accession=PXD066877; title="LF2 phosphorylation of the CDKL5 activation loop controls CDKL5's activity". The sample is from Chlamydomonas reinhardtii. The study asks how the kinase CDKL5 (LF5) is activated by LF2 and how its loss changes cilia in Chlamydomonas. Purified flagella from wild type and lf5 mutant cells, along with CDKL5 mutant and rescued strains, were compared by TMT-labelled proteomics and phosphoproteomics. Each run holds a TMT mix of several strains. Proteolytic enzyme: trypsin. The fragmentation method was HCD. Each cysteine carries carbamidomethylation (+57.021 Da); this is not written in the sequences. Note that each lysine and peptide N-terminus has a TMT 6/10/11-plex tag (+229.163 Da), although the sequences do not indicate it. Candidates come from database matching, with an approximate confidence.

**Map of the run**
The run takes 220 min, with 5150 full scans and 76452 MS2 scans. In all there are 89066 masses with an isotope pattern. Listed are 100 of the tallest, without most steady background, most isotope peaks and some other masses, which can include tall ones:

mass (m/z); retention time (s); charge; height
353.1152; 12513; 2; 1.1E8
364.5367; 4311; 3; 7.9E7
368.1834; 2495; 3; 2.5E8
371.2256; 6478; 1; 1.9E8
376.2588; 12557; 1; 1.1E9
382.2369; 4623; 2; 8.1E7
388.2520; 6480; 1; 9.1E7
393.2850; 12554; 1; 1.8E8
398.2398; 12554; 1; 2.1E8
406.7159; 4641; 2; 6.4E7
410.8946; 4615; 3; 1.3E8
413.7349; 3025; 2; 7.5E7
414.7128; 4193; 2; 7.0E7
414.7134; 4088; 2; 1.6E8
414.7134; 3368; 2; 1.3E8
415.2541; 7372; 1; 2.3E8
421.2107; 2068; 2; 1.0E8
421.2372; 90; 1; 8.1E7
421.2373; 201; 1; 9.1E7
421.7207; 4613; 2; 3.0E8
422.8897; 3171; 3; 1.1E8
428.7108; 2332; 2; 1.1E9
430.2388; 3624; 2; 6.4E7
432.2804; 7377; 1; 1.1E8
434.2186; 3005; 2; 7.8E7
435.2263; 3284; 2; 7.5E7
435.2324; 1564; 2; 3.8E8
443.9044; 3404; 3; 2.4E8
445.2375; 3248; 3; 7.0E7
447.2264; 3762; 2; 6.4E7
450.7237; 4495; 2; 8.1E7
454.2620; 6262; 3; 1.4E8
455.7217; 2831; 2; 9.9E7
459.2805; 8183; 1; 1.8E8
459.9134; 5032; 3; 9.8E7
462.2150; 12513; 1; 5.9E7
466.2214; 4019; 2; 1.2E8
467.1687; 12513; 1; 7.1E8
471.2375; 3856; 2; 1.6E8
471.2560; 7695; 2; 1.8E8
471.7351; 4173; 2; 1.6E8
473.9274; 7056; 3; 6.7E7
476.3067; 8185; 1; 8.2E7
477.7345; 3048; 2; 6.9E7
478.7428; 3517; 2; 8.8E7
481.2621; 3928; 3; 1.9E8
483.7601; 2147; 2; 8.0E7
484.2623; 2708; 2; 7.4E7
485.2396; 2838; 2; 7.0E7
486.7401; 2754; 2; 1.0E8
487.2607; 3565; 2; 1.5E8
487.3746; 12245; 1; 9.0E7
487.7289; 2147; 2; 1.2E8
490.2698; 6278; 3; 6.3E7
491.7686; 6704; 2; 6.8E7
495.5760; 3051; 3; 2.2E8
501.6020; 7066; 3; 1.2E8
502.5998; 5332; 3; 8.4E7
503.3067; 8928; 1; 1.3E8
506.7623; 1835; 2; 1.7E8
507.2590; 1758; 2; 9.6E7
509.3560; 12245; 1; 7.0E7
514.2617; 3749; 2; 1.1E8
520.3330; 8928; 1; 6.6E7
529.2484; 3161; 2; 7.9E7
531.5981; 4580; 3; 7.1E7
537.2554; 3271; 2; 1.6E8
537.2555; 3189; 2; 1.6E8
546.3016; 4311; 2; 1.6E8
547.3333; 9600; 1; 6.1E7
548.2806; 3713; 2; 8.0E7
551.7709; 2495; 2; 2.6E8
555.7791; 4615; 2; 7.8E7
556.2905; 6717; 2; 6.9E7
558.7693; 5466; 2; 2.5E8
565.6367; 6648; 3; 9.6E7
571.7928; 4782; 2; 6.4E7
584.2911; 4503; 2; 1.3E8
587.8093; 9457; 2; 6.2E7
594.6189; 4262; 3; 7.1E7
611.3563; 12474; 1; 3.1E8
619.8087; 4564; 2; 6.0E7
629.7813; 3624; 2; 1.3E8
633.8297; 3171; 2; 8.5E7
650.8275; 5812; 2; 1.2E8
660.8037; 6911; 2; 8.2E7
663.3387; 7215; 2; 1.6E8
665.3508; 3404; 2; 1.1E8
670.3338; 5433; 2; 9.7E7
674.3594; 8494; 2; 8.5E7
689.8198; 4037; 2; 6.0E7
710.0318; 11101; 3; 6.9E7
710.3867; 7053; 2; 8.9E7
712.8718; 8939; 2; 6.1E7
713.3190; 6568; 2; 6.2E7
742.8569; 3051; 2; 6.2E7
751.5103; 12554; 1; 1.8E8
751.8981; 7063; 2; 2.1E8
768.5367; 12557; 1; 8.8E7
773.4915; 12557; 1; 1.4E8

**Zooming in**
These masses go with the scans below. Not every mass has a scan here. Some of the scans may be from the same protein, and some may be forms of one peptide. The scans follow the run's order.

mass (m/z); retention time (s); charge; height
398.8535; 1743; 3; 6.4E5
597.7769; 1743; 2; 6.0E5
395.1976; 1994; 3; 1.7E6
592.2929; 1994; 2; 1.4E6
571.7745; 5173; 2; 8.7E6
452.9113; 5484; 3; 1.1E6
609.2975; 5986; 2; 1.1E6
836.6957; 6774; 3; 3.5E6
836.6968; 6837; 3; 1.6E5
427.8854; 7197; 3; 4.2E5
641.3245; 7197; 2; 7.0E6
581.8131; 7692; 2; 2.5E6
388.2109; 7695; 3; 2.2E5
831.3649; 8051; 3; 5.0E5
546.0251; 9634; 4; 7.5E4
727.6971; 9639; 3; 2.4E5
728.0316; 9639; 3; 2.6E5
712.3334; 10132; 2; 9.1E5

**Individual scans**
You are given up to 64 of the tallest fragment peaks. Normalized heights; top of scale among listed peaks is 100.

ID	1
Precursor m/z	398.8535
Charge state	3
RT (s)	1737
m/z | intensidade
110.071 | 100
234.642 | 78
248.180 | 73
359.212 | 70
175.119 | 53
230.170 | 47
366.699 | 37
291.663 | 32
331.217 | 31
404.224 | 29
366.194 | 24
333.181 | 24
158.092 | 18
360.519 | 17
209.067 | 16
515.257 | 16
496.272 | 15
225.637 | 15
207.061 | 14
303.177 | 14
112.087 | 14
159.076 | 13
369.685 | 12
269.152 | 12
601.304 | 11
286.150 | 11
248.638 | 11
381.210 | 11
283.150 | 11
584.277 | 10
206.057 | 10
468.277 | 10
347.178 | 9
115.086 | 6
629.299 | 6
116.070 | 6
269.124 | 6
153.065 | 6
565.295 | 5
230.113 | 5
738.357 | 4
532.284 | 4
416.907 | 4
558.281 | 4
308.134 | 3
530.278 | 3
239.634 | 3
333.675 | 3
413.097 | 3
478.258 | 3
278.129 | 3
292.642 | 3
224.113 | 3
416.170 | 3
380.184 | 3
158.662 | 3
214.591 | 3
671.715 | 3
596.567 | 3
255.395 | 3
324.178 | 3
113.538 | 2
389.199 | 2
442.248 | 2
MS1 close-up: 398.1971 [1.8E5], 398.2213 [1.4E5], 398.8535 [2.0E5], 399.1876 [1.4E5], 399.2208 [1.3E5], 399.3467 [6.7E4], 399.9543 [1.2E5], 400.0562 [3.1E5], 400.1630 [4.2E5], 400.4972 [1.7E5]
What each peak is: H immonium = 110.071; R-NH3 immonium = 112.087; y1-NH3 = 158.092; y1 = 175.119; int. QT = 230.113; cleaved tag = 230.170; b2-H2O++ = 239.634; b2++ = 248.638; b3-H3PO4++ = 283.150; y2-NH3 = 286.150; y2 = 303.177; a1 = 331.217; b4-H3PO4++ = 347.178; b1 = 359.212; prec-H3PO4+++ = 366.194; y6-H3PO4++ = 369.685; y3 = 404.224; a2 = 468.277; b2-H2O = 478.258; b2 = 496.272; y4-NH3 = 515.257; y4 = 532.284; b3-H3PO4 = 565.295; y5-H3PO4 = 601.304; y6-H3PO4 = 738.357
Top hit: EHS(+79.97)QTQR 99%

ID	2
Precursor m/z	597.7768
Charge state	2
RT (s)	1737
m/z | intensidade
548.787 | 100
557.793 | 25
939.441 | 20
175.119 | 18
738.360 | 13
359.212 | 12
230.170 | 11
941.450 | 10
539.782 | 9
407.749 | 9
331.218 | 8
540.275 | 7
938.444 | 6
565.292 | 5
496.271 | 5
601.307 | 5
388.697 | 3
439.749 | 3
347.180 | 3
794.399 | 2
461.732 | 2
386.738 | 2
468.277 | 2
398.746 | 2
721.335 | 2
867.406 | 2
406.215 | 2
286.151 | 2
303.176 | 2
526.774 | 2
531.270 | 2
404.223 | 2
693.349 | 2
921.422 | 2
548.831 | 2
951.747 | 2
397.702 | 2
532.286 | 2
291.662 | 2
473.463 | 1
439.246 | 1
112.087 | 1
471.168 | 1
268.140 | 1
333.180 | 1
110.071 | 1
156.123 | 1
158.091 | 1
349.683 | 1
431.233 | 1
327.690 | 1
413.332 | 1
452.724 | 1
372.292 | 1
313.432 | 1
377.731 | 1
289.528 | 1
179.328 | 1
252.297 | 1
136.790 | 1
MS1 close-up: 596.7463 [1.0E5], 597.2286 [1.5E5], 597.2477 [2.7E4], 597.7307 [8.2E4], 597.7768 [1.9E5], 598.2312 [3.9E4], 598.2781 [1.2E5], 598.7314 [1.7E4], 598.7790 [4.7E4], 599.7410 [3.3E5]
Same neutral mass as scan 1, at another charge and at about the same time. The peaks in common include that scan's b1, b2, y1, y2, y3 and y4.
What each peak is: H immonium = 110.071; R-NH3 immonium = 112.087; y1-NH3 = 158.091; y1 = 175.119; cleaved tag = 230.170; y2-NH3 = 286.151; y2 = 303.176; a1 = 331.218; b4-H3PO4++ = 347.180; b1 = 359.212; b5-H3PO4++ = 397.702; y3 = 404.223; b6-H3PO4++ = 461.732; a2 = 468.277; b2 = 496.271; y4 = 532.286; prec-H3PO4++ = 548.787; b3-H3PO4 = 565.292; y5-H3PO4 = 601.307; b4-H3PO4 = 693.349; y6-H3PO4 = 738.360; b5-H3PO4 = 794.399
Top hit: EHS(+79.97)QTQR 99%

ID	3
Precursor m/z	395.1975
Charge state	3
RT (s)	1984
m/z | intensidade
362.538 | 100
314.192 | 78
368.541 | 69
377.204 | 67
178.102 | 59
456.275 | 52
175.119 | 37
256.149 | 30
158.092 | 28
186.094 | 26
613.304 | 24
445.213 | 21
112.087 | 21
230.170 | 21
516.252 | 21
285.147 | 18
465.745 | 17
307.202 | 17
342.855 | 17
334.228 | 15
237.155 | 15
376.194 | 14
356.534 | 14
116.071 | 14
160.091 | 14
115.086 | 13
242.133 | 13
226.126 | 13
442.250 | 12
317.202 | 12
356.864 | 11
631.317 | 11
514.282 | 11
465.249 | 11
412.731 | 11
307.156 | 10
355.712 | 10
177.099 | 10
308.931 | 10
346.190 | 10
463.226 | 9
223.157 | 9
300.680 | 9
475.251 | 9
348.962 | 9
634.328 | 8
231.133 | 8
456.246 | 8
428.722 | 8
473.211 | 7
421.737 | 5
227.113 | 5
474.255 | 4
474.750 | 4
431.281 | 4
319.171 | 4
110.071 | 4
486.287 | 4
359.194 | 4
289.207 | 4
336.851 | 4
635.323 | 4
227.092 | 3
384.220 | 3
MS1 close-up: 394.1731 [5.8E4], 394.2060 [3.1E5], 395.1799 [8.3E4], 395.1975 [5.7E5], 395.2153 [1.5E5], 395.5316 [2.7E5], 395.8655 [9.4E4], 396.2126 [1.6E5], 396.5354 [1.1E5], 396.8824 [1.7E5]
What each peak is: R-NH3 immonium = 112.087; y1-NH3 = 158.092; y3++ = 160.091; y1 = 175.119; cleaved tag = 230.170; b2++ = 237.155; a1 = 289.207; y7-H3PO4++ = 307.156; b1 = 317.202; y3 = 319.171; b5-H3PO4++ = 355.712; prec-H3PO4+++ = 362.538; y4 = 376.194; b6-H3PO4++ = 384.220; b7-H3PO4++ = 412.731; y5-H3PO4 = 445.213; b8-H3PO4++ = 456.246; b2-NH3 = 456.275; y6-H3PO4 = 516.252; y7-H3PO4 = 613.304
Top hit: SRPAS(+79.97)GGSR 85%; alternatively something unlisted 15%

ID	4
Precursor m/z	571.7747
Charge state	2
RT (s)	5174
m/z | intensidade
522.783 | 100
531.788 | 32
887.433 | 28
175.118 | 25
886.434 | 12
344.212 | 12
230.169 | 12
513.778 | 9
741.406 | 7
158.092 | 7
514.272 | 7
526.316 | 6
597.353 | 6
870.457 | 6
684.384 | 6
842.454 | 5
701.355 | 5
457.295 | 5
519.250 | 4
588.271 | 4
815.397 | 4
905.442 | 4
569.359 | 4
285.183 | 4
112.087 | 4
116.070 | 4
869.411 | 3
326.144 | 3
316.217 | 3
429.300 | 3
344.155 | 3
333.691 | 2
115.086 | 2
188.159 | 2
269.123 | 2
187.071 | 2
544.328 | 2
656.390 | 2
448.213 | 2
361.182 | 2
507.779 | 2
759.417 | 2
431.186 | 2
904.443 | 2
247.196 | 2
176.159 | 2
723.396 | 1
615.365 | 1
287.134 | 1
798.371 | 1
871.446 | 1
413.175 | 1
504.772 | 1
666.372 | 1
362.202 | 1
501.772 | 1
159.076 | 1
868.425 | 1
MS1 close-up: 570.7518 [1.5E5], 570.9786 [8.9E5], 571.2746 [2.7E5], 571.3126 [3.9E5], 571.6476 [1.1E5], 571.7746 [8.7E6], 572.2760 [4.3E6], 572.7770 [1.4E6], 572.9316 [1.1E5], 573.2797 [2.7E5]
What each peak is: R-NH3 immonium = 112.087; y1-NH3 = 158.092; int. AS = 159.076; y1 = 175.118; int. GE = 187.071; cleaved tag = 230.169; y2-NH3 = 287.134; a1 = 316.217; y3-NH3 = 344.155; b1 = 344.212; y3 = 361.182; a2 = 429.300; y4-NH3 = 431.186; y4 = 448.213; b2 = 457.295; y5 = 519.250; prec-H3PO4++ = 522.783; b3-H3PO4 = 526.316; y6-H3PO4 = 588.271; b4-H3PO4 = 597.353; b5-H3PO4 = 684.384; y7-H3PO4 = 701.355; b6-H3PO4 = 741.406
Top hit: NLS(+79.97)ASGER 98%

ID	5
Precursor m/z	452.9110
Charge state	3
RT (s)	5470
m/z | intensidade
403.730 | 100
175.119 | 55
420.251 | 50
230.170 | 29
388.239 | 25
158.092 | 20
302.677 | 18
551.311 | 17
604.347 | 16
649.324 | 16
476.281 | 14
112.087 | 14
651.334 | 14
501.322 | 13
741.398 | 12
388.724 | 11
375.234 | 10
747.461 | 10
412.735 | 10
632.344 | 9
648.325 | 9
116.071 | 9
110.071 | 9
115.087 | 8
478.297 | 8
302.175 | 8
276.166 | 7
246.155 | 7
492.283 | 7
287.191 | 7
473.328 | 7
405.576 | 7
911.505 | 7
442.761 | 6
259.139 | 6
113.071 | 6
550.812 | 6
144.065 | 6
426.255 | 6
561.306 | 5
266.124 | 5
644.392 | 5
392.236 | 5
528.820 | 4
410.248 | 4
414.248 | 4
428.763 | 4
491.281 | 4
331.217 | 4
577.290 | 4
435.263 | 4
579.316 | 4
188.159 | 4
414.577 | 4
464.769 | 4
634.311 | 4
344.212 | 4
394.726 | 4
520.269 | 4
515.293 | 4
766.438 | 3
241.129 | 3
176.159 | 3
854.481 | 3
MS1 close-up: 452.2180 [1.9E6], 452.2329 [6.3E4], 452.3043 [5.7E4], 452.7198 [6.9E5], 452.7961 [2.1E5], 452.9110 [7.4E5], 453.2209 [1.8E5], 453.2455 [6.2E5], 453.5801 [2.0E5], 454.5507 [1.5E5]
What each peak is: R-NH3 immonium = 112.087; y1-NH3 = 158.092; y1 = 175.119; cleaved tag = 230.170; y2-NH3 = 259.139; y2 = 276.166; b1 = 331.217; y3 = 375.234; b2 = 388.239; b6-H3PO4++ = 392.236; prec-H3PO4+++ = 420.251; b7-H3PO4++ = 442.761; y9-H3PO4++ = 464.769; a3 = 473.328; y4 = 476.281; b3 = 501.322
Top hit: TGLGS(+79.97)RTVTR 90%

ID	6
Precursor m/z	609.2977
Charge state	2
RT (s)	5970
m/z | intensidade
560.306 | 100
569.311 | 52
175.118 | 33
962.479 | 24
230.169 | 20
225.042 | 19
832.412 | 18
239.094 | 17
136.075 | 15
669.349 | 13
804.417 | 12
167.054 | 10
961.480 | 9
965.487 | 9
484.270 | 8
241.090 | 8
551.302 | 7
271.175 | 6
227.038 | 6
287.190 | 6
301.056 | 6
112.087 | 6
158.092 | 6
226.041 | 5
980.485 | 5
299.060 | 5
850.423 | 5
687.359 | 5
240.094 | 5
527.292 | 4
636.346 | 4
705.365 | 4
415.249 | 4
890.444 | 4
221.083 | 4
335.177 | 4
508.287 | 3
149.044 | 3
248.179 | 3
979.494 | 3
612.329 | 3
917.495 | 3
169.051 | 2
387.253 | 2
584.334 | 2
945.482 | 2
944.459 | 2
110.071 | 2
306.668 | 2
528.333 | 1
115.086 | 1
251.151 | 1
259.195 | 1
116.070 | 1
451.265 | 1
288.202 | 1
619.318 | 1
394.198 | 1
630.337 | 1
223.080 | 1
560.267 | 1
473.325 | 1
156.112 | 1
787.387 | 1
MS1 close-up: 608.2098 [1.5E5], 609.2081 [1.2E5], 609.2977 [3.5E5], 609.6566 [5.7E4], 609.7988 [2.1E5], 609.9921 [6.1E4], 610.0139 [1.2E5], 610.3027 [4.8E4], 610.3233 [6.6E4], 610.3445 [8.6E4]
What each peak is: R-NH3 immonium = 112.087; Y immonium = 136.075; y1-NH3 = 158.092; y1 = 175.118; cleaved tag = 230.169; a1 = 259.195; y2-NH3 = 271.175; b1 = 287.190; y2 = 288.202; a2 = 387.253; b2 = 415.249; y3 = 451.265; b3-H3PO4 = 484.270; y4 = 508.287; prec-H3PO4++ = 560.306; b4-H3PO4 = 612.329; y5-NH3 = 619.318; y5 = 636.346; b5-H3PO4 = 669.349; y6-H3PO4 = 705.365; b6-H3PO4 = 832.412
Top hit: GQS(+79.97)QGYIR 99%

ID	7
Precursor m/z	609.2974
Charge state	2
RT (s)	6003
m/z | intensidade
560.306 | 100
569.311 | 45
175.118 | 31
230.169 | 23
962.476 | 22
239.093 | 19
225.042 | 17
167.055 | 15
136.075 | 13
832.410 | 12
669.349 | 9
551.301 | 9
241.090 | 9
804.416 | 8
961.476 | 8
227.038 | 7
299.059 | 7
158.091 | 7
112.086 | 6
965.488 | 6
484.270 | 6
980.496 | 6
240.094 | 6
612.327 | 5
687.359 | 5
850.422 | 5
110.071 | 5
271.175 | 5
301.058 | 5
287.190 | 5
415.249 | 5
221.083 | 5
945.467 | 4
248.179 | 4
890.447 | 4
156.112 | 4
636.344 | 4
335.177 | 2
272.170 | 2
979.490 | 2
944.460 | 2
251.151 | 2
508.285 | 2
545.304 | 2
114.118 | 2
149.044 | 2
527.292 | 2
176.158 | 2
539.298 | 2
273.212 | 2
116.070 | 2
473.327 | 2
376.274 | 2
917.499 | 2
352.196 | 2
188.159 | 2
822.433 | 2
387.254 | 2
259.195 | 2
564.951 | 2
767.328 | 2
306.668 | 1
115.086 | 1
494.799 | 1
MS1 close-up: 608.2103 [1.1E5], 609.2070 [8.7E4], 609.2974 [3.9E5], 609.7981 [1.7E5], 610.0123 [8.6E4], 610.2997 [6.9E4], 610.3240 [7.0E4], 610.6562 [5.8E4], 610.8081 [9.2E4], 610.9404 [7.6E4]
The same precursor as scan 6. Recurring here: that scan's b1, b2, y1, y4 and y5.
What each peak is: R-NH3 immonium = 112.086; Y immonium = 136.075; y1-NH3 = 158.091; y1 = 175.118; cleaved tag = 230.169; a1 = 259.195; y2-NH3 = 271.175; b1 = 287.190; a2 = 387.254; b2 = 415.249; b3-H3PO4 = 484.270; y4 = 508.285; prec-H3PO4++ = 560.306; b4-H3PO4 = 612.327; y5 = 636.344; b5-H3PO4 = 669.349; b5 = 767.328; b6-H3PO4 = 832.410
Top hit: GQS(+79.97)QGYIR 99%

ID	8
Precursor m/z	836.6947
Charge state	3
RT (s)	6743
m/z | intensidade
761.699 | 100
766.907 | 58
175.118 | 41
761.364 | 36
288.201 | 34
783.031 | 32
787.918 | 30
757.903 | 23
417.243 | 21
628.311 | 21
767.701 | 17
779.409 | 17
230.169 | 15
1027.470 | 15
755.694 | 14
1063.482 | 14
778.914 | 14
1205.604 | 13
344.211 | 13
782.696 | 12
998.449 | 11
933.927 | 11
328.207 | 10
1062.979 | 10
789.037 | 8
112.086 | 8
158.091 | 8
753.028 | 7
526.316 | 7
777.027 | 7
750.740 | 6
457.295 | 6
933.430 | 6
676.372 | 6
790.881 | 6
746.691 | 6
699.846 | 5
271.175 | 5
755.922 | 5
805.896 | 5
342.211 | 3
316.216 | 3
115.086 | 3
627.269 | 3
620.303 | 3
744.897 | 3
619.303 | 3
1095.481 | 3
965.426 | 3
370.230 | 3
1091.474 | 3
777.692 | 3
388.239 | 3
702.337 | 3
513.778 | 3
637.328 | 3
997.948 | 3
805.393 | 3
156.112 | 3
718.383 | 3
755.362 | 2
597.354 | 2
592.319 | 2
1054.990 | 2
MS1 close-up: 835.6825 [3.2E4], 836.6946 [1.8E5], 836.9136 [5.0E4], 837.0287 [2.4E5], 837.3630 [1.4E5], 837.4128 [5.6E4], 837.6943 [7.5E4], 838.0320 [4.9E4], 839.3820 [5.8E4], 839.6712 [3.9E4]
Against scan 4, the neutral mass is about 1365.53 Da heavier. Recurring here: that scan's b1, b2 and y1.
What each peak is: R-NH3 immonium = 112.086; y1-NH3 = 158.091; y1 = 175.118; cleaved tag = 230.169; y2-NH3 = 271.175; y2 = 288.201; a1 = 316.216; b1 = 344.211; y3 = 417.243; b2 = 457.295; b8-H3PO4++ = 513.778; b3-H3PO4 = 526.316; b4-H3PO4 = 597.354; y5 = 619.303; b10-H3PO4++ = 628.311; y6-CH4SO = 702.337; y10-CH4SO = 1091.474
Top hit: NLS(+79.97)ASGERNDGNAM(+15.99)M(+15.99)SDEIR 80%; alternatively NLSAS(+79.97)GERNDGNAM(+15.99)M(+15.99)SDEIR 15%
Same sequence; the site is what is uncertain.

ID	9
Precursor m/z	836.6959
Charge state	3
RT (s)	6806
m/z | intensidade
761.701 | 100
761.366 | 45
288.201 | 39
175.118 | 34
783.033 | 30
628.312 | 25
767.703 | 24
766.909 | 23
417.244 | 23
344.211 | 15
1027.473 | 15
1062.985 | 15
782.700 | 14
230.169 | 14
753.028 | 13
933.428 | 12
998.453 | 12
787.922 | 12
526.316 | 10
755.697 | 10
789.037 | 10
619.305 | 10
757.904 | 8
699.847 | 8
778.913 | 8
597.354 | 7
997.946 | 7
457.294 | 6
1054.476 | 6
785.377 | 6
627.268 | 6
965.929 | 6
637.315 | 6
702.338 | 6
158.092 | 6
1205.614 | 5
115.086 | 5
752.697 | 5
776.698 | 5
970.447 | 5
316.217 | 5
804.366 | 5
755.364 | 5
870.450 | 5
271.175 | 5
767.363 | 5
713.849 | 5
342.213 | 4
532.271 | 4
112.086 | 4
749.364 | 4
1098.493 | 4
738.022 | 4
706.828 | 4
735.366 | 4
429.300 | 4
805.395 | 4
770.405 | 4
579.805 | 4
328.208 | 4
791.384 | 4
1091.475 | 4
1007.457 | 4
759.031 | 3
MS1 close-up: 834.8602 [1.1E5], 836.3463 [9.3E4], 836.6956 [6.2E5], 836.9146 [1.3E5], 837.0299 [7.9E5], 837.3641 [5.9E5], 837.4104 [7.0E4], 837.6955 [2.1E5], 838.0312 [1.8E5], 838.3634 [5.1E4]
Relative to scan 4, the neutral mass is about 1365.53 Da heavier. The peaks in common include that scan's b1, b2 and y1.
What each peak is: R-NH3 immonium = 112.086; y1-NH3 = 158.092; y1 = 175.118; cleaved tag = 230.169; y2-NH3 = 271.175; y2 = 288.201; a1 = 316.217; b1 = 344.211; y3 = 417.244; a2 = 429.300; b2 = 457.294; b3-H3PO4 = 526.316; y4 = 532.271; b4-H3PO4 = 597.354; y5 = 619.305; b10-H3PO4++ = 628.312; y6-CH4SO = 702.338; b12-H3PO4++ = 713.849; b13-H3PO4++ = 749.364; b7-H3PO4 = 870.450; y10-CH4SO = 1091.475
Top hit: NLS(+79.97)ASGERNDGNAM(+15.99)M(+15.99)SDEIR 85%; alternatively NLSAS(+79.97)GERNDGNAM(+15.99)M(+15.99)SDEIR 10%
Same sequence; the site is what is uncertain.

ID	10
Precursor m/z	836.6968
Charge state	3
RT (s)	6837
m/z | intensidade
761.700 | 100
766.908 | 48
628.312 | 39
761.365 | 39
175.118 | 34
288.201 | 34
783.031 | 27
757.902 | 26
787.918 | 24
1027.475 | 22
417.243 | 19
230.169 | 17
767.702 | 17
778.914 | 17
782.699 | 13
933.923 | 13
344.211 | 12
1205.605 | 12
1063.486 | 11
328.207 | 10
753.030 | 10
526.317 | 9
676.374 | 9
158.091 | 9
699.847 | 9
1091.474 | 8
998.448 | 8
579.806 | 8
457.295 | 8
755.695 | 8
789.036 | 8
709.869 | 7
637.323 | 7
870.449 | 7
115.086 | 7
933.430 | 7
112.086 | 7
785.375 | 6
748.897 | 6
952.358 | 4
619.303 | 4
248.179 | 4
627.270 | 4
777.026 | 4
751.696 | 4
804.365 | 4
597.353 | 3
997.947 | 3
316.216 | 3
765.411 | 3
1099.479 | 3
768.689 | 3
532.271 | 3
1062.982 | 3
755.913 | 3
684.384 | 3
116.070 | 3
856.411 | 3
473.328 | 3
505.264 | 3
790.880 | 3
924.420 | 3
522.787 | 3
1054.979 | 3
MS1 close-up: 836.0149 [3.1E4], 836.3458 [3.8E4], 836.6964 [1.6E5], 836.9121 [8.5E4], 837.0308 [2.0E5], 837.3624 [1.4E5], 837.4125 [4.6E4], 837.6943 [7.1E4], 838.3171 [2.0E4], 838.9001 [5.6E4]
The same precursor as scan 9. Recurring here: scan 9's b1, b2, y1, y2, y3, y4 and y5.
What each peak is: R-NH3 immonium = 112.086; y1-NH3 = 158.091; y1 = 175.118; cleaved tag = 230.169; y2 = 288.201; a1 = 316.216; b1 = 344.211; y3 = 417.243; b2 = 457.295; b3-H3PO4 = 526.317; y4 = 532.271; b4-H3PO4 = 597.353; y5 = 619.303; b10-H3PO4++ = 628.312; b5-H3PO4 = 684.384; b7-H3PO4 = 870.449; y10-CH4SO = 1091.474
Top hit: NLS(+79.97)ASGERNDGNAM(+15.99)M(+15.99)SDEIR 80%; alternatively NLSAS(+79.97)GERNDGNAM(+15.99)M(+15.99)SDEIR 15%
Same sequence; the site is what is uncertain.

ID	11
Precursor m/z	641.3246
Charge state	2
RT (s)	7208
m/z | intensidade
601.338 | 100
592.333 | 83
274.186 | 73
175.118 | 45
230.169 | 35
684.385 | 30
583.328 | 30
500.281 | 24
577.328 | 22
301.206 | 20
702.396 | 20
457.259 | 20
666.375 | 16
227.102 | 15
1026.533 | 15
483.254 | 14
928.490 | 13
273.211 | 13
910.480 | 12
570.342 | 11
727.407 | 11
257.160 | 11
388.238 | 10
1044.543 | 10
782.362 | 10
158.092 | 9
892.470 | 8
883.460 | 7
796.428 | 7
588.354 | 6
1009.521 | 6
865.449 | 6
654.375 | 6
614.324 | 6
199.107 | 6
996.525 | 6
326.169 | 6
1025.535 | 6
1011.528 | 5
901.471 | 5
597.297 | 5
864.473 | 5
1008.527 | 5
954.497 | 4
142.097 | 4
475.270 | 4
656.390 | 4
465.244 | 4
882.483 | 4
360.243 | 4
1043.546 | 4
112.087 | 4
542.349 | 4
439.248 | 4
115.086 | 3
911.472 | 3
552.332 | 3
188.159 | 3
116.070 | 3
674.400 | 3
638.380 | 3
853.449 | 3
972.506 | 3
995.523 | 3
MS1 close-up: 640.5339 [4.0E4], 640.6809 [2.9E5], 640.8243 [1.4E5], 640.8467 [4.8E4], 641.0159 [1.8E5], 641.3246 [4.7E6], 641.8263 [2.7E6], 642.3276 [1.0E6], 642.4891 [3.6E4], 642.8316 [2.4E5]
What each peak is: R-NH3 immonium = 112.087; y1-NH3 = 158.092; y1 = 175.118; int. PE-CO = 199.107; int. PE = 227.102; cleaved tag = 230.169; y2-NH3 = 257.160; a1 = 273.211; y2 = 274.186; b1 = 301.206; int. PEV = 326.169; a2 = 360.243; b2 = 388.238; b3-H3PO4 = 457.259; y4-NH3 = 483.254; y4 = 500.281; b4-H3PO4 = 570.342; prec-H3PO4++ = 592.333; y5-NH3 = 597.297; y5 = 614.324; b5-H3PO4 = 684.385; y6 = 727.407; b5 = 782.362; y7-H3PO4 = 796.428; y8-H3PO4 = 883.460; b7-H3PO4 = 910.480
Top hit: ASS(+79.97)LNPEVR 99%

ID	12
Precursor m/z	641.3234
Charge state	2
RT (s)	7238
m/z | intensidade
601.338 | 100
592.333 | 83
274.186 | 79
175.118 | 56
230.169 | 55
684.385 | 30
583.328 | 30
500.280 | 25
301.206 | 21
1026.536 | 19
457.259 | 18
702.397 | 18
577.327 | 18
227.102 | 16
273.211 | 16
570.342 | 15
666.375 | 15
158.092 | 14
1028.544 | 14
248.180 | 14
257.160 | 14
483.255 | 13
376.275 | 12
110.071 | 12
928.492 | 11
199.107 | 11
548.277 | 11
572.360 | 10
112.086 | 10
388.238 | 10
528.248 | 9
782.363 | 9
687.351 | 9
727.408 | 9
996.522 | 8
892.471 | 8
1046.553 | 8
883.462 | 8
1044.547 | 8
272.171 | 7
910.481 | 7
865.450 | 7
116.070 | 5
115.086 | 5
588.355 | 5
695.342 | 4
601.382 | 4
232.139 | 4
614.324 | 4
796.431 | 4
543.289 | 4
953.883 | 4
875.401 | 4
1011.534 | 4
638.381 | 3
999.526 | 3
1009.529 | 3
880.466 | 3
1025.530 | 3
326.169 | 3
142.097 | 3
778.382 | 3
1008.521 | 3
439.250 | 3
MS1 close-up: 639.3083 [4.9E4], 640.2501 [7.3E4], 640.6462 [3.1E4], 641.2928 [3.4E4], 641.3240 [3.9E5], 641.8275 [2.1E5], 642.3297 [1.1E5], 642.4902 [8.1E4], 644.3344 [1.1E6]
The same precursor as scan 11. The peaks in common include scan 11's b1, b2, b5, y1, y2, y4, y5 and y6.
What each peak is: R-NH3 immonium = 112.086; y1-NH3 = 158.092; y1 = 175.118; int. PE-CO = 199.107; int. PE = 227.102; cleaved tag = 230.169; y2-NH3 = 257.160; a1 = 273.211; y2 = 274.186; b1 = 301.206; int. PEV = 326.169; b2 = 388.238; b3-H3PO4 = 457.259; y4-NH3 = 483.255; y4 = 500.280; b4-H3PO4 = 570.342; prec-H3PO4++ = 592.333; y5 = 614.324; b5-H3PO4 = 684.385; y6 = 727.408; b5 = 782.363; y7-H3PO4 = 796.431; y8-H3PO4 = 883.462; b7-H3PO4 = 910.481
Top hit: ASS(+79.97)LNPEVR 99%

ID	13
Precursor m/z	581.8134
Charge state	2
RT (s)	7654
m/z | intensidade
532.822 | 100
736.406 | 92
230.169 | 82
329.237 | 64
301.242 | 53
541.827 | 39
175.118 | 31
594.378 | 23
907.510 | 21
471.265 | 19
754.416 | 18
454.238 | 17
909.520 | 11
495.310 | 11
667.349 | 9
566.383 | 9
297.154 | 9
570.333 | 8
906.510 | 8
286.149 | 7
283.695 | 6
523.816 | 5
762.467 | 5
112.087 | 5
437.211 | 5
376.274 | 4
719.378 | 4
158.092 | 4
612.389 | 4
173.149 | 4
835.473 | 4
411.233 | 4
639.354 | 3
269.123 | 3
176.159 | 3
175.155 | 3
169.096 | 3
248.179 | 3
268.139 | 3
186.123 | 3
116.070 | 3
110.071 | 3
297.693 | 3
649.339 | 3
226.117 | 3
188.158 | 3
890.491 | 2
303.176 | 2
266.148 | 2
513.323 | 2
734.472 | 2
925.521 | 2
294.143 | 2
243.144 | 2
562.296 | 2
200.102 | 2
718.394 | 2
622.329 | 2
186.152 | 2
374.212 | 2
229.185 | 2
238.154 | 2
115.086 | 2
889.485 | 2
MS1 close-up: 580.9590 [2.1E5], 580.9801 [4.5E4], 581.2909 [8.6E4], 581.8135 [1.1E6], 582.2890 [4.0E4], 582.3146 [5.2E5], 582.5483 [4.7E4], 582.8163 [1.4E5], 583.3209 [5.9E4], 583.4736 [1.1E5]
What each peak is: R-NH3 immonium = 112.087; y1-NH3 = 158.092; int. PA = 169.096; y1 = 175.118; int. AQ = 200.102; cleaved tag = 230.169; y2-NH3 = 286.149; int. PAQ = 297.154; a1 = 301.242; y2 = 303.176; b1 = 329.237; y3 = 374.212; y4-NH3 = 454.238; y4 = 471.265; b3-H3PO4 = 495.310; prec-H3PO4++ = 532.822; y5 = 570.333; b4-H3PO4 = 594.378; y6-H3PO4 = 639.354; y7-H3PO4 = 736.406; b6-H3PO4 = 762.467
Top hit: VPS(+79.97)VPAQR 99%

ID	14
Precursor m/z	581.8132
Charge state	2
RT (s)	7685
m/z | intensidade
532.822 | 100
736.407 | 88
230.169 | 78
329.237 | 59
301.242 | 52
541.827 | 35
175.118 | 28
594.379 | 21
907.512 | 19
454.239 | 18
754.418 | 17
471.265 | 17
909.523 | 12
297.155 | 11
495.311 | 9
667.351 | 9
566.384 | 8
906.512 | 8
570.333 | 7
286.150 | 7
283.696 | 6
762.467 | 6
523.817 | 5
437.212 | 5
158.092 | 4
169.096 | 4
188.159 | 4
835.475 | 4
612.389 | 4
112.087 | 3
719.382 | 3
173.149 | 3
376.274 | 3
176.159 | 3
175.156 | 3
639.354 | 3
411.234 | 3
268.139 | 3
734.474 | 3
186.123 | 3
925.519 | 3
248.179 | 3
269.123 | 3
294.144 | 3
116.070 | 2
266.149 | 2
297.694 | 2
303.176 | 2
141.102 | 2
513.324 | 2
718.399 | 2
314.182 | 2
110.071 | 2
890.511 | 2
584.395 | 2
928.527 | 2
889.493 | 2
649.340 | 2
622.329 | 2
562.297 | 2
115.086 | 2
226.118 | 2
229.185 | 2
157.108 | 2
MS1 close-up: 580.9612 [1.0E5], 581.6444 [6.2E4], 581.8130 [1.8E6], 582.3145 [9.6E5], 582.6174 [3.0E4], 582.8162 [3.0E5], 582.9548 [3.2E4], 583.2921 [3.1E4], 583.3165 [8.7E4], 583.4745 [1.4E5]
Same precursor as scan 13. Shared peaks include that scan's b1, y1, y2, y4 and y5.
What each peak is: R-NH3 immonium = 112.087; int. PA-CO = 141.102; y1-H2O = 157.108; y1-NH3 = 158.092; int. PA = 169.096; y1 = 175.118; cleaved tag = 230.169; y2-NH3 = 286.150; int. PAQ = 297.155; a1 = 301.242; y2 = 303.176; b1 = 329.237; y4-NH3 = 454.239; y4 = 471.265; b3-H3PO4 = 495.311; prec-H3PO4++ = 532.822; y5 = 570.333; b4-H3PO4 = 594.379; y6-H3PO4 = 639.354; y7-H3PO4 = 736.407; b6-H3PO4 = 762.467
Top hit: VPS(+79.97)VPAQR 99%

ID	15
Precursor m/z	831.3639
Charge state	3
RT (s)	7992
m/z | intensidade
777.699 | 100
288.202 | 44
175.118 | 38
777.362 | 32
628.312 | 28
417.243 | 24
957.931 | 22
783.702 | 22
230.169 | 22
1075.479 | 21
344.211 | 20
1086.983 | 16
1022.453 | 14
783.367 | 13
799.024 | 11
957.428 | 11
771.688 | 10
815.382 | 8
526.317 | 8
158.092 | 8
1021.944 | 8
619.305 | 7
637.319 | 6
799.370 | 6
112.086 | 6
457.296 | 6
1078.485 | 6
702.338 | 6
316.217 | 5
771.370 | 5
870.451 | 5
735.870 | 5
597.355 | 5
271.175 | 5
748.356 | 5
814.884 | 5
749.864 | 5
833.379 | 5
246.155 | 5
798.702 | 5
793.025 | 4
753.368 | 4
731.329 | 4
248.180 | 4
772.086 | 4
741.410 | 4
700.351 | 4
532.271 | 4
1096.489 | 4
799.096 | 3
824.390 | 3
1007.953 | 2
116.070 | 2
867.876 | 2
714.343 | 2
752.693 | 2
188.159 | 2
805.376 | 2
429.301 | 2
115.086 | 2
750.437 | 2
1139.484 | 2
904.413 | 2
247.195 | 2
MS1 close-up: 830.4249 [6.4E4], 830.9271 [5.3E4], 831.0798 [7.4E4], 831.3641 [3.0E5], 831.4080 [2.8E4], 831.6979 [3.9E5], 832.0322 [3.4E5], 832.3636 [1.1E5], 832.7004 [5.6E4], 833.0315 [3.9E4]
Against scan 9, the neutral mass is about 16.00 Da lighter. Recurring here: that scan's b1, b2, y1, y2, y3, y4 and y5.
What each peak is: R-NH3 immonium = 112.086; y1-NH3 = 158.092; y1 = 175.118; cleaved tag = 230.169; y2-NH3 = 271.175; y2 = 288.202; a1 = 316.217; b1 = 344.211; y3 = 417.243; a2 = 429.301; b2 = 457.296; b3-H3PO4 = 526.317; y4 = 532.271; b4-H3PO4 = 597.355; y5 = 619.305; b10-H3PO4++ = 628.312; y6-CH4SO = 702.338; b6-H3PO4 = 741.410; prec-H3PO4+++ = 798.702; b14-H3PO4++ = 814.884; b14-H3PO4++ isotope = 815.382; y7-CH4SO = 833.379; b7-H3PO4 = 870.451; y8-CH4SO = 904.413; y10-CH4SO = 1075.479; y10 = 1139.484
Top hit: NLS(+79.97)ASGERNDGNAMM(+15.99)SDEIR 75%; alternatively NLS(+79.97)ASGERNDGNAM(+15.99)MSDEIR 20%
Same sequence; the site is what is uncertain.

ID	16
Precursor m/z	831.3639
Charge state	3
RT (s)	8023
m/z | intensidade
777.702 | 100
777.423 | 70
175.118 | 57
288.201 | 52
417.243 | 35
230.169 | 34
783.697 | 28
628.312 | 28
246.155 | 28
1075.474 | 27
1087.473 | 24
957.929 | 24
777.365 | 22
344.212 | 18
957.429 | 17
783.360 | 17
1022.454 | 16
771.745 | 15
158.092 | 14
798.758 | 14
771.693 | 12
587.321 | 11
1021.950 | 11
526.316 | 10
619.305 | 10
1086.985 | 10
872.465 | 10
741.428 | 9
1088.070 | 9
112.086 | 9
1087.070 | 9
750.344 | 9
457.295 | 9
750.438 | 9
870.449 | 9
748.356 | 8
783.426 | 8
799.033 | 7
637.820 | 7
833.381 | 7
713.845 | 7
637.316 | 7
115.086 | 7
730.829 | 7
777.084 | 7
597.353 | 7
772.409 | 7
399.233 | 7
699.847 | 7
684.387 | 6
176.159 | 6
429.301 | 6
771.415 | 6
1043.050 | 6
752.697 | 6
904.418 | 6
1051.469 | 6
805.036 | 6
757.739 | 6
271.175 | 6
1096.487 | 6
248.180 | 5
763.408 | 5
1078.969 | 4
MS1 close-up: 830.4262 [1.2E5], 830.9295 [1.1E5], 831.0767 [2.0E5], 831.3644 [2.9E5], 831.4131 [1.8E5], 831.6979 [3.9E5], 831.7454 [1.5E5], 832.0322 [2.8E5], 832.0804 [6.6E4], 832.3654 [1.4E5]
Against scan 9, this peptide measures about 16.00 Da lighter. Shared peaks include that scan's b1, b2, y1, y2, y3 and y5.
What each peak is: R-NH3 immonium = 112.086; y1-NH3 = 158.092; y1 = 175.118; cleaved tag = 230.169; y2-NH3 = 271.175; y2 = 288.201; b1 = 344.212; y3-H2O = 399.233; y3 = 417.243; a2 = 429.301; b2 = 457.295; b3-H3PO4 = 526.316; b4-H3PO4 = 597.353; y5 = 619.305; b10-H3PO4++ = 628.312; b5-H3PO4 = 684.387; b12-H3PO4++ = 713.845; y6 = 750.344; y7-CH4SO = 833.381; b7-H3PO4 = 870.449; y8-CH4SO = 904.418; y10-CH4SO = 1075.474
Top hit: NLS(+79.97)ASGERNDGNAM(+15.99)MSDEIR 75%; alternatively NLSAS(+79.97)GERNDGNAM(+15.99)MSDEIR 15%; alternatively NLS(+79.97)ASGERNDGNAMM(+15.99)SDEIR 5%
Same sequence; the site is what is uncertain.

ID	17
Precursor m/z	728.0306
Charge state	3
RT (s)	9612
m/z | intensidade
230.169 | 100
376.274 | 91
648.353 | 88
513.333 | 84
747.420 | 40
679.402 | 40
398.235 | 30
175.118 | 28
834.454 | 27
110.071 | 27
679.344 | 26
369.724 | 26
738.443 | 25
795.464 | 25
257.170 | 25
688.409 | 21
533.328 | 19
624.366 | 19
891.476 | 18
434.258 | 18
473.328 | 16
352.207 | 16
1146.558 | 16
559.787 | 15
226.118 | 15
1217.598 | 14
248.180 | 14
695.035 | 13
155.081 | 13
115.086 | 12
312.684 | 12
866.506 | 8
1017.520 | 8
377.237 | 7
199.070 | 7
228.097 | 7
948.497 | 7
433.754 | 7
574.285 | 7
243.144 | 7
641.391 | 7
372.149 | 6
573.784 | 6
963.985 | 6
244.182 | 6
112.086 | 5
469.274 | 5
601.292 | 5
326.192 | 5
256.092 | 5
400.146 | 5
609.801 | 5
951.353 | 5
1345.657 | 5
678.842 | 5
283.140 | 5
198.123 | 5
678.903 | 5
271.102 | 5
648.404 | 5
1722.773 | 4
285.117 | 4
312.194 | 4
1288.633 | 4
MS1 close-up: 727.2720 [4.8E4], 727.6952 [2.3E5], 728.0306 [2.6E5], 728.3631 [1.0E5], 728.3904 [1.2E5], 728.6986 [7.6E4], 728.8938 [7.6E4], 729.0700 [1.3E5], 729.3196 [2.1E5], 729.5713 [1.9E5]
What each peak is: H immonium = 110.071; int. GP = 155.081; int. PQ-CO = 198.123; int. PQ = 226.118; cleaved tag = 230.169; y2++ = 257.170; int. GPQ = 283.140; y3-NH3++ = 312.684; y4++ = 369.724; y1 = 376.274; b1 = 377.237; y5++ = 398.235; y6++ = 433.754; b2 = 434.258; y7++ = 469.274; y2 = 513.333; b3 = 533.328; y3-NH3 = 624.366; y3 = 641.391; b4 = 648.353; prec-H3PO4+++ = 695.035; y4 = 738.443; b5 = 747.420; y5 = 795.464; b6 = 834.454; y6 = 866.506; b7 = 891.476; b8 = 948.497; b9-H3PO4 = 1017.520; b10-H3PO4 = 1146.558; b11-H3PO4 = 1217.598; b12-H3PO4 = 1288.633; b13-H3PO4 = 1345.657
Top hit: FGVDVSGGS(+79.97)EAAGPQHK via the M+1 peak 99%

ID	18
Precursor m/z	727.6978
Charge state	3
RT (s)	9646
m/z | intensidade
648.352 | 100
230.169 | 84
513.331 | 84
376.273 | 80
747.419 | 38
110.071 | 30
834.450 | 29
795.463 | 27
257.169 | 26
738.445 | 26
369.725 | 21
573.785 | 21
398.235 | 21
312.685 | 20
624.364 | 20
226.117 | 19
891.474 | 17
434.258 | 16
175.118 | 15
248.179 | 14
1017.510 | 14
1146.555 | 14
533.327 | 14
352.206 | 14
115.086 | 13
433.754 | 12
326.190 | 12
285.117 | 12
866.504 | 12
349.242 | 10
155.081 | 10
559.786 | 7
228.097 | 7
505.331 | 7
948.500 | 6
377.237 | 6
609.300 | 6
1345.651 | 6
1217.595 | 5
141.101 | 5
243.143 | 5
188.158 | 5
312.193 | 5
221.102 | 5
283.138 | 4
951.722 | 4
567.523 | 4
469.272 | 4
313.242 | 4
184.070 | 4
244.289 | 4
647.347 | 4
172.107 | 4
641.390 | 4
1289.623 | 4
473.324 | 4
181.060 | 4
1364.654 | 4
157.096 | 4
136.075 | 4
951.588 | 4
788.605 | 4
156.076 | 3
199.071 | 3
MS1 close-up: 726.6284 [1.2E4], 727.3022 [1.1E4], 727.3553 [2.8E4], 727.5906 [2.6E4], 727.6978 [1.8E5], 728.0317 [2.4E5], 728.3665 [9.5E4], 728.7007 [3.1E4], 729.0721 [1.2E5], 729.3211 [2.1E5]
What each peak is: H immonium = 110.071; int. GP = 155.081; int. GV = 157.096; int. PQ = 226.117; cleaved tag = 230.169; y2++ = 257.169; int. GPQ = 283.138; y3-NH3++ = 312.685; a1 = 349.242; y4++ = 369.725; y1 = 376.273; b1 = 377.237; y5++ = 398.235; y6++ = 433.754; b2 = 434.258; y7++ = 469.272; a3 = 505.331; y2 = 513.331; b3 = 533.327; y3-NH3 = 624.364; y3 = 641.390; b4 = 648.352; y4 = 738.445; b5 = 747.419; y5 = 795.463; b6 = 834.450; y6 = 866.504; b7 = 891.474; b8 = 948.500; b9-H3PO4 = 1017.510; b10-H3PO4 = 1146.555; b11-H3PO4 = 1217.595; b13-H3PO4 = 1345.651
Top hit: FGVDVSGGS(+79.97)EAAGPQHK 99%

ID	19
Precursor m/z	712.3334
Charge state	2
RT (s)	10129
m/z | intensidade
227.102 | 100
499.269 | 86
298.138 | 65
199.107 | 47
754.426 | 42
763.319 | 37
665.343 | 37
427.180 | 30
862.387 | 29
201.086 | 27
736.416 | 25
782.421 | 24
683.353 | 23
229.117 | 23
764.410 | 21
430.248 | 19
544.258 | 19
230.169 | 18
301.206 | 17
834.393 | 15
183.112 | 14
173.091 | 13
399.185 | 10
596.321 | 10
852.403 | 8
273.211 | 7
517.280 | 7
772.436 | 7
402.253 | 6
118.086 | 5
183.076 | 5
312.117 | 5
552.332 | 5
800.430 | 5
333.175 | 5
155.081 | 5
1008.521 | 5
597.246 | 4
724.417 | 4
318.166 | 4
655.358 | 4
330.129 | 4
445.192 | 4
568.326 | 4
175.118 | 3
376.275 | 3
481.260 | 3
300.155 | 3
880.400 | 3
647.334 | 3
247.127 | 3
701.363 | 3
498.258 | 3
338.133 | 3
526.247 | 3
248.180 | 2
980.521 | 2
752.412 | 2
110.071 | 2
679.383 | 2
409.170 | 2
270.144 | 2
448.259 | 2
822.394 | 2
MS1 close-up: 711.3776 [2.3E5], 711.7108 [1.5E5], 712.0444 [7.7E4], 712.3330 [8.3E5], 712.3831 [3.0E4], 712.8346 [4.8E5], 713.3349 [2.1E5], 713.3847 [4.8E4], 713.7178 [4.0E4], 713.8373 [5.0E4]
What each peak is: y1 = 118.086; y2-H2O = 229.117; cleaved tag = 230.169; y2 = 247.127; a1 = 273.211; int. PEA = 298.138; y3-H2O = 300.155; b1 = 301.206; int. EAE-H2O = 312.117; y3 = 318.166; int. EAE = 330.129; a2 = 402.253; int. PEAE = 427.180; b2 = 430.248; b3-H3PO4 = 499.269; y5-H2O = 526.247; y5 = 544.258; b4-H3PO4 = 596.321; b3 = 597.246; b5-H3PO4 = 683.353; b5-H2O = 763.319; b6-H3PO4 = 782.421; a6 = 852.403; b6-H2O = 862.387; b6 = 880.400; b8-H3PO4 = 1008.521
Top hit: AES(+79.97)PSVPEAEV 99%

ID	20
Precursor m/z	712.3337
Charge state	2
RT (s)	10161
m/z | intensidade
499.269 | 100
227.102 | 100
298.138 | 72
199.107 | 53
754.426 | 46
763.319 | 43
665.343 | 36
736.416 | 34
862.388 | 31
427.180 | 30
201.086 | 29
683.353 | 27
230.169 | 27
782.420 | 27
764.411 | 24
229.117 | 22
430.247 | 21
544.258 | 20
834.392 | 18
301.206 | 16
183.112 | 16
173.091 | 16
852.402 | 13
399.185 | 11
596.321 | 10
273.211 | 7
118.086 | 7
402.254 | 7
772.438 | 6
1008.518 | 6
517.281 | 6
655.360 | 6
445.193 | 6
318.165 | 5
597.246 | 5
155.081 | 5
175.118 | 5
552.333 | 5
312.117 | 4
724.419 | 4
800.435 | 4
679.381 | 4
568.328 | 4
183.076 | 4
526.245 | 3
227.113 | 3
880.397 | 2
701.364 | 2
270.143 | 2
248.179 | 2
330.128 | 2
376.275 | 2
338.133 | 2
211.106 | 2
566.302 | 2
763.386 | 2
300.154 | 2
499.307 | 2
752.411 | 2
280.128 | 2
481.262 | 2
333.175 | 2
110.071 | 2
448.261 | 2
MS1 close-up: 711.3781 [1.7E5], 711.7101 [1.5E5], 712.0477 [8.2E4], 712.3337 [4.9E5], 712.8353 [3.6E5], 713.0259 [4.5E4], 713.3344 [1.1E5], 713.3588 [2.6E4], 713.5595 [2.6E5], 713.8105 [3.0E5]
Same precursor as scan 19. Shared peaks include scan 19's b1, b2, b3, b6, y1, y3 and y5.
What each peak is: y1 = 118.086; y2-H2O = 229.117; cleaved tag = 230.169; a1 = 273.211; int. PEA-H2O = 280.128; int. PEA = 298.138; y3-H2O = 300.154; b1 = 301.206; int. EAE-H2O = 312.117; y3 = 318.165; int. EAE = 330.128; a2 = 402.254; int. PEAE = 427.180; b2 = 430.247; b3-H3PO4 = 499.269; y5-H2O = 526.245; y5 = 544.258; b4-H3PO4 = 596.321; b3 = 597.246; b5-H3PO4 = 683.353; b5-H2O = 763.319; b6-H3PO4 = 782.420; a6 = 852.402; b6-H2O = 862.388; b6 = 880.397; b8-H3PO4 = 1008.518
Top hit: AES(+79.97)PSVPEAEV 99%

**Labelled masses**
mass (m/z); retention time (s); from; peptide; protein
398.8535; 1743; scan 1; EHS(+79.97)QTQR; Ion transport domain-containing protein (A0A2K3DP89)
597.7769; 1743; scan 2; EHS(+79.97)QTQR; Ion transport domain-containing protein (A0A2K3DP89)
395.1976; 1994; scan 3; SRPAS(+79.97)GGSR; Ion transport domain-containing protein (A0A2K3DP89)
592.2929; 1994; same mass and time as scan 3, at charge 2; SRPAS(+79.97)GGSR; Ion transport domain-containing protein (A0A2K3DP89)
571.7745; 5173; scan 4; NLS(+79.97)ASGER; ATP-dependent (S)-NAD(P)H-hydrate dehydratase (A0A2K3DLX4)
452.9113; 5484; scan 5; TGLGS(+79.97)RTVTR; ATP-dependent (S)-NAD(P)H-hydrate dehydratase (A0A2K3DLX4)
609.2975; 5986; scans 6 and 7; GQS(+79.97)QGYIR; Ion transport domain-containing protein (A0A2K3DP89)
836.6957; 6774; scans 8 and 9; NLS(+79.97)ASGERNDGNAM(+15.99)M(+15.99)SDEIR (site uncertain); ATP-dependent (S)-NAD(P)H-hydrate dehydratase (A0A2K3DLX4)
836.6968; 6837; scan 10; NLS(+79.97)ASGERNDGNAM(+15.99)M(+15.99)SDEIR (site uncertain); ATP-dependent (S)-NAD(P)H-hydrate dehydratase (A0A2K3DLX4)
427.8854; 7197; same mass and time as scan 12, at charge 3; ASS(+79.97)LNPEVR; Ion transport domain-containing protein (A0A2K3DP89)
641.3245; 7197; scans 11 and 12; ASS(+79.97)LNPEVR; Ion transport domain-containing protein (A0A2K3DP89)
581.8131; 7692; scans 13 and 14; VPS(+79.97)VPAQR; Ion transport domain-containing protein (A0A2K3DP89)
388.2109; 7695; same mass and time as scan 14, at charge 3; VPS(+79.97)VPAQR; Ion transport domain-containing protein (A0A2K3DP89)
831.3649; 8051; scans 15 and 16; NLS(+79.97)ASGERNDGNAMM(+15.99)SDEIR (site uncertain); ATP-dependent (S)-NAD(P)H-hydrate dehydratase (A0A2K3DLX4)
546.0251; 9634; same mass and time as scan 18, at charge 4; FGVDVSGGS(+79.97)EAAGPQHK; Ion transport domain-containing protein (A0A2K3DP89)
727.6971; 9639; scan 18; FGVDVSGGS(+79.97)EAAGPQHK; Ion transport domain-containing protein (A0A2K3DP89)
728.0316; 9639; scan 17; FGVDVSGGS(+79.97)EAAGPQHK via the M+1 peak; Ion transport domain-containing protein (A0A2K3DP89)
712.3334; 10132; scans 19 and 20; AES(+79.97)PSVPEAEV; Ion transport domain-containing protein (A0A2K3DP89)

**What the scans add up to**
- Scans 1, 2, 3, 6, 7, 11, 12, 13, 14, 17, 18, 19 and 20: 7 peptides of Ion transport domain-containing protein (CHLRE_06g278226v5, A0A2K3DP89). These scans cover residues 13-29, 483-489, 554-570, 654-662, 1512-1519 and 1762-1772 of its 1772 residues.
- Scans 4, 5, 8, 9, 10, 15 and 16: 3 peptides of ATP-dependent (S)-NAD(P)H-hydrate dehydratase (CHLRE_06g250500v5, A0A2K3DLX4). These scans cover residues 11-40 of its 418 residues.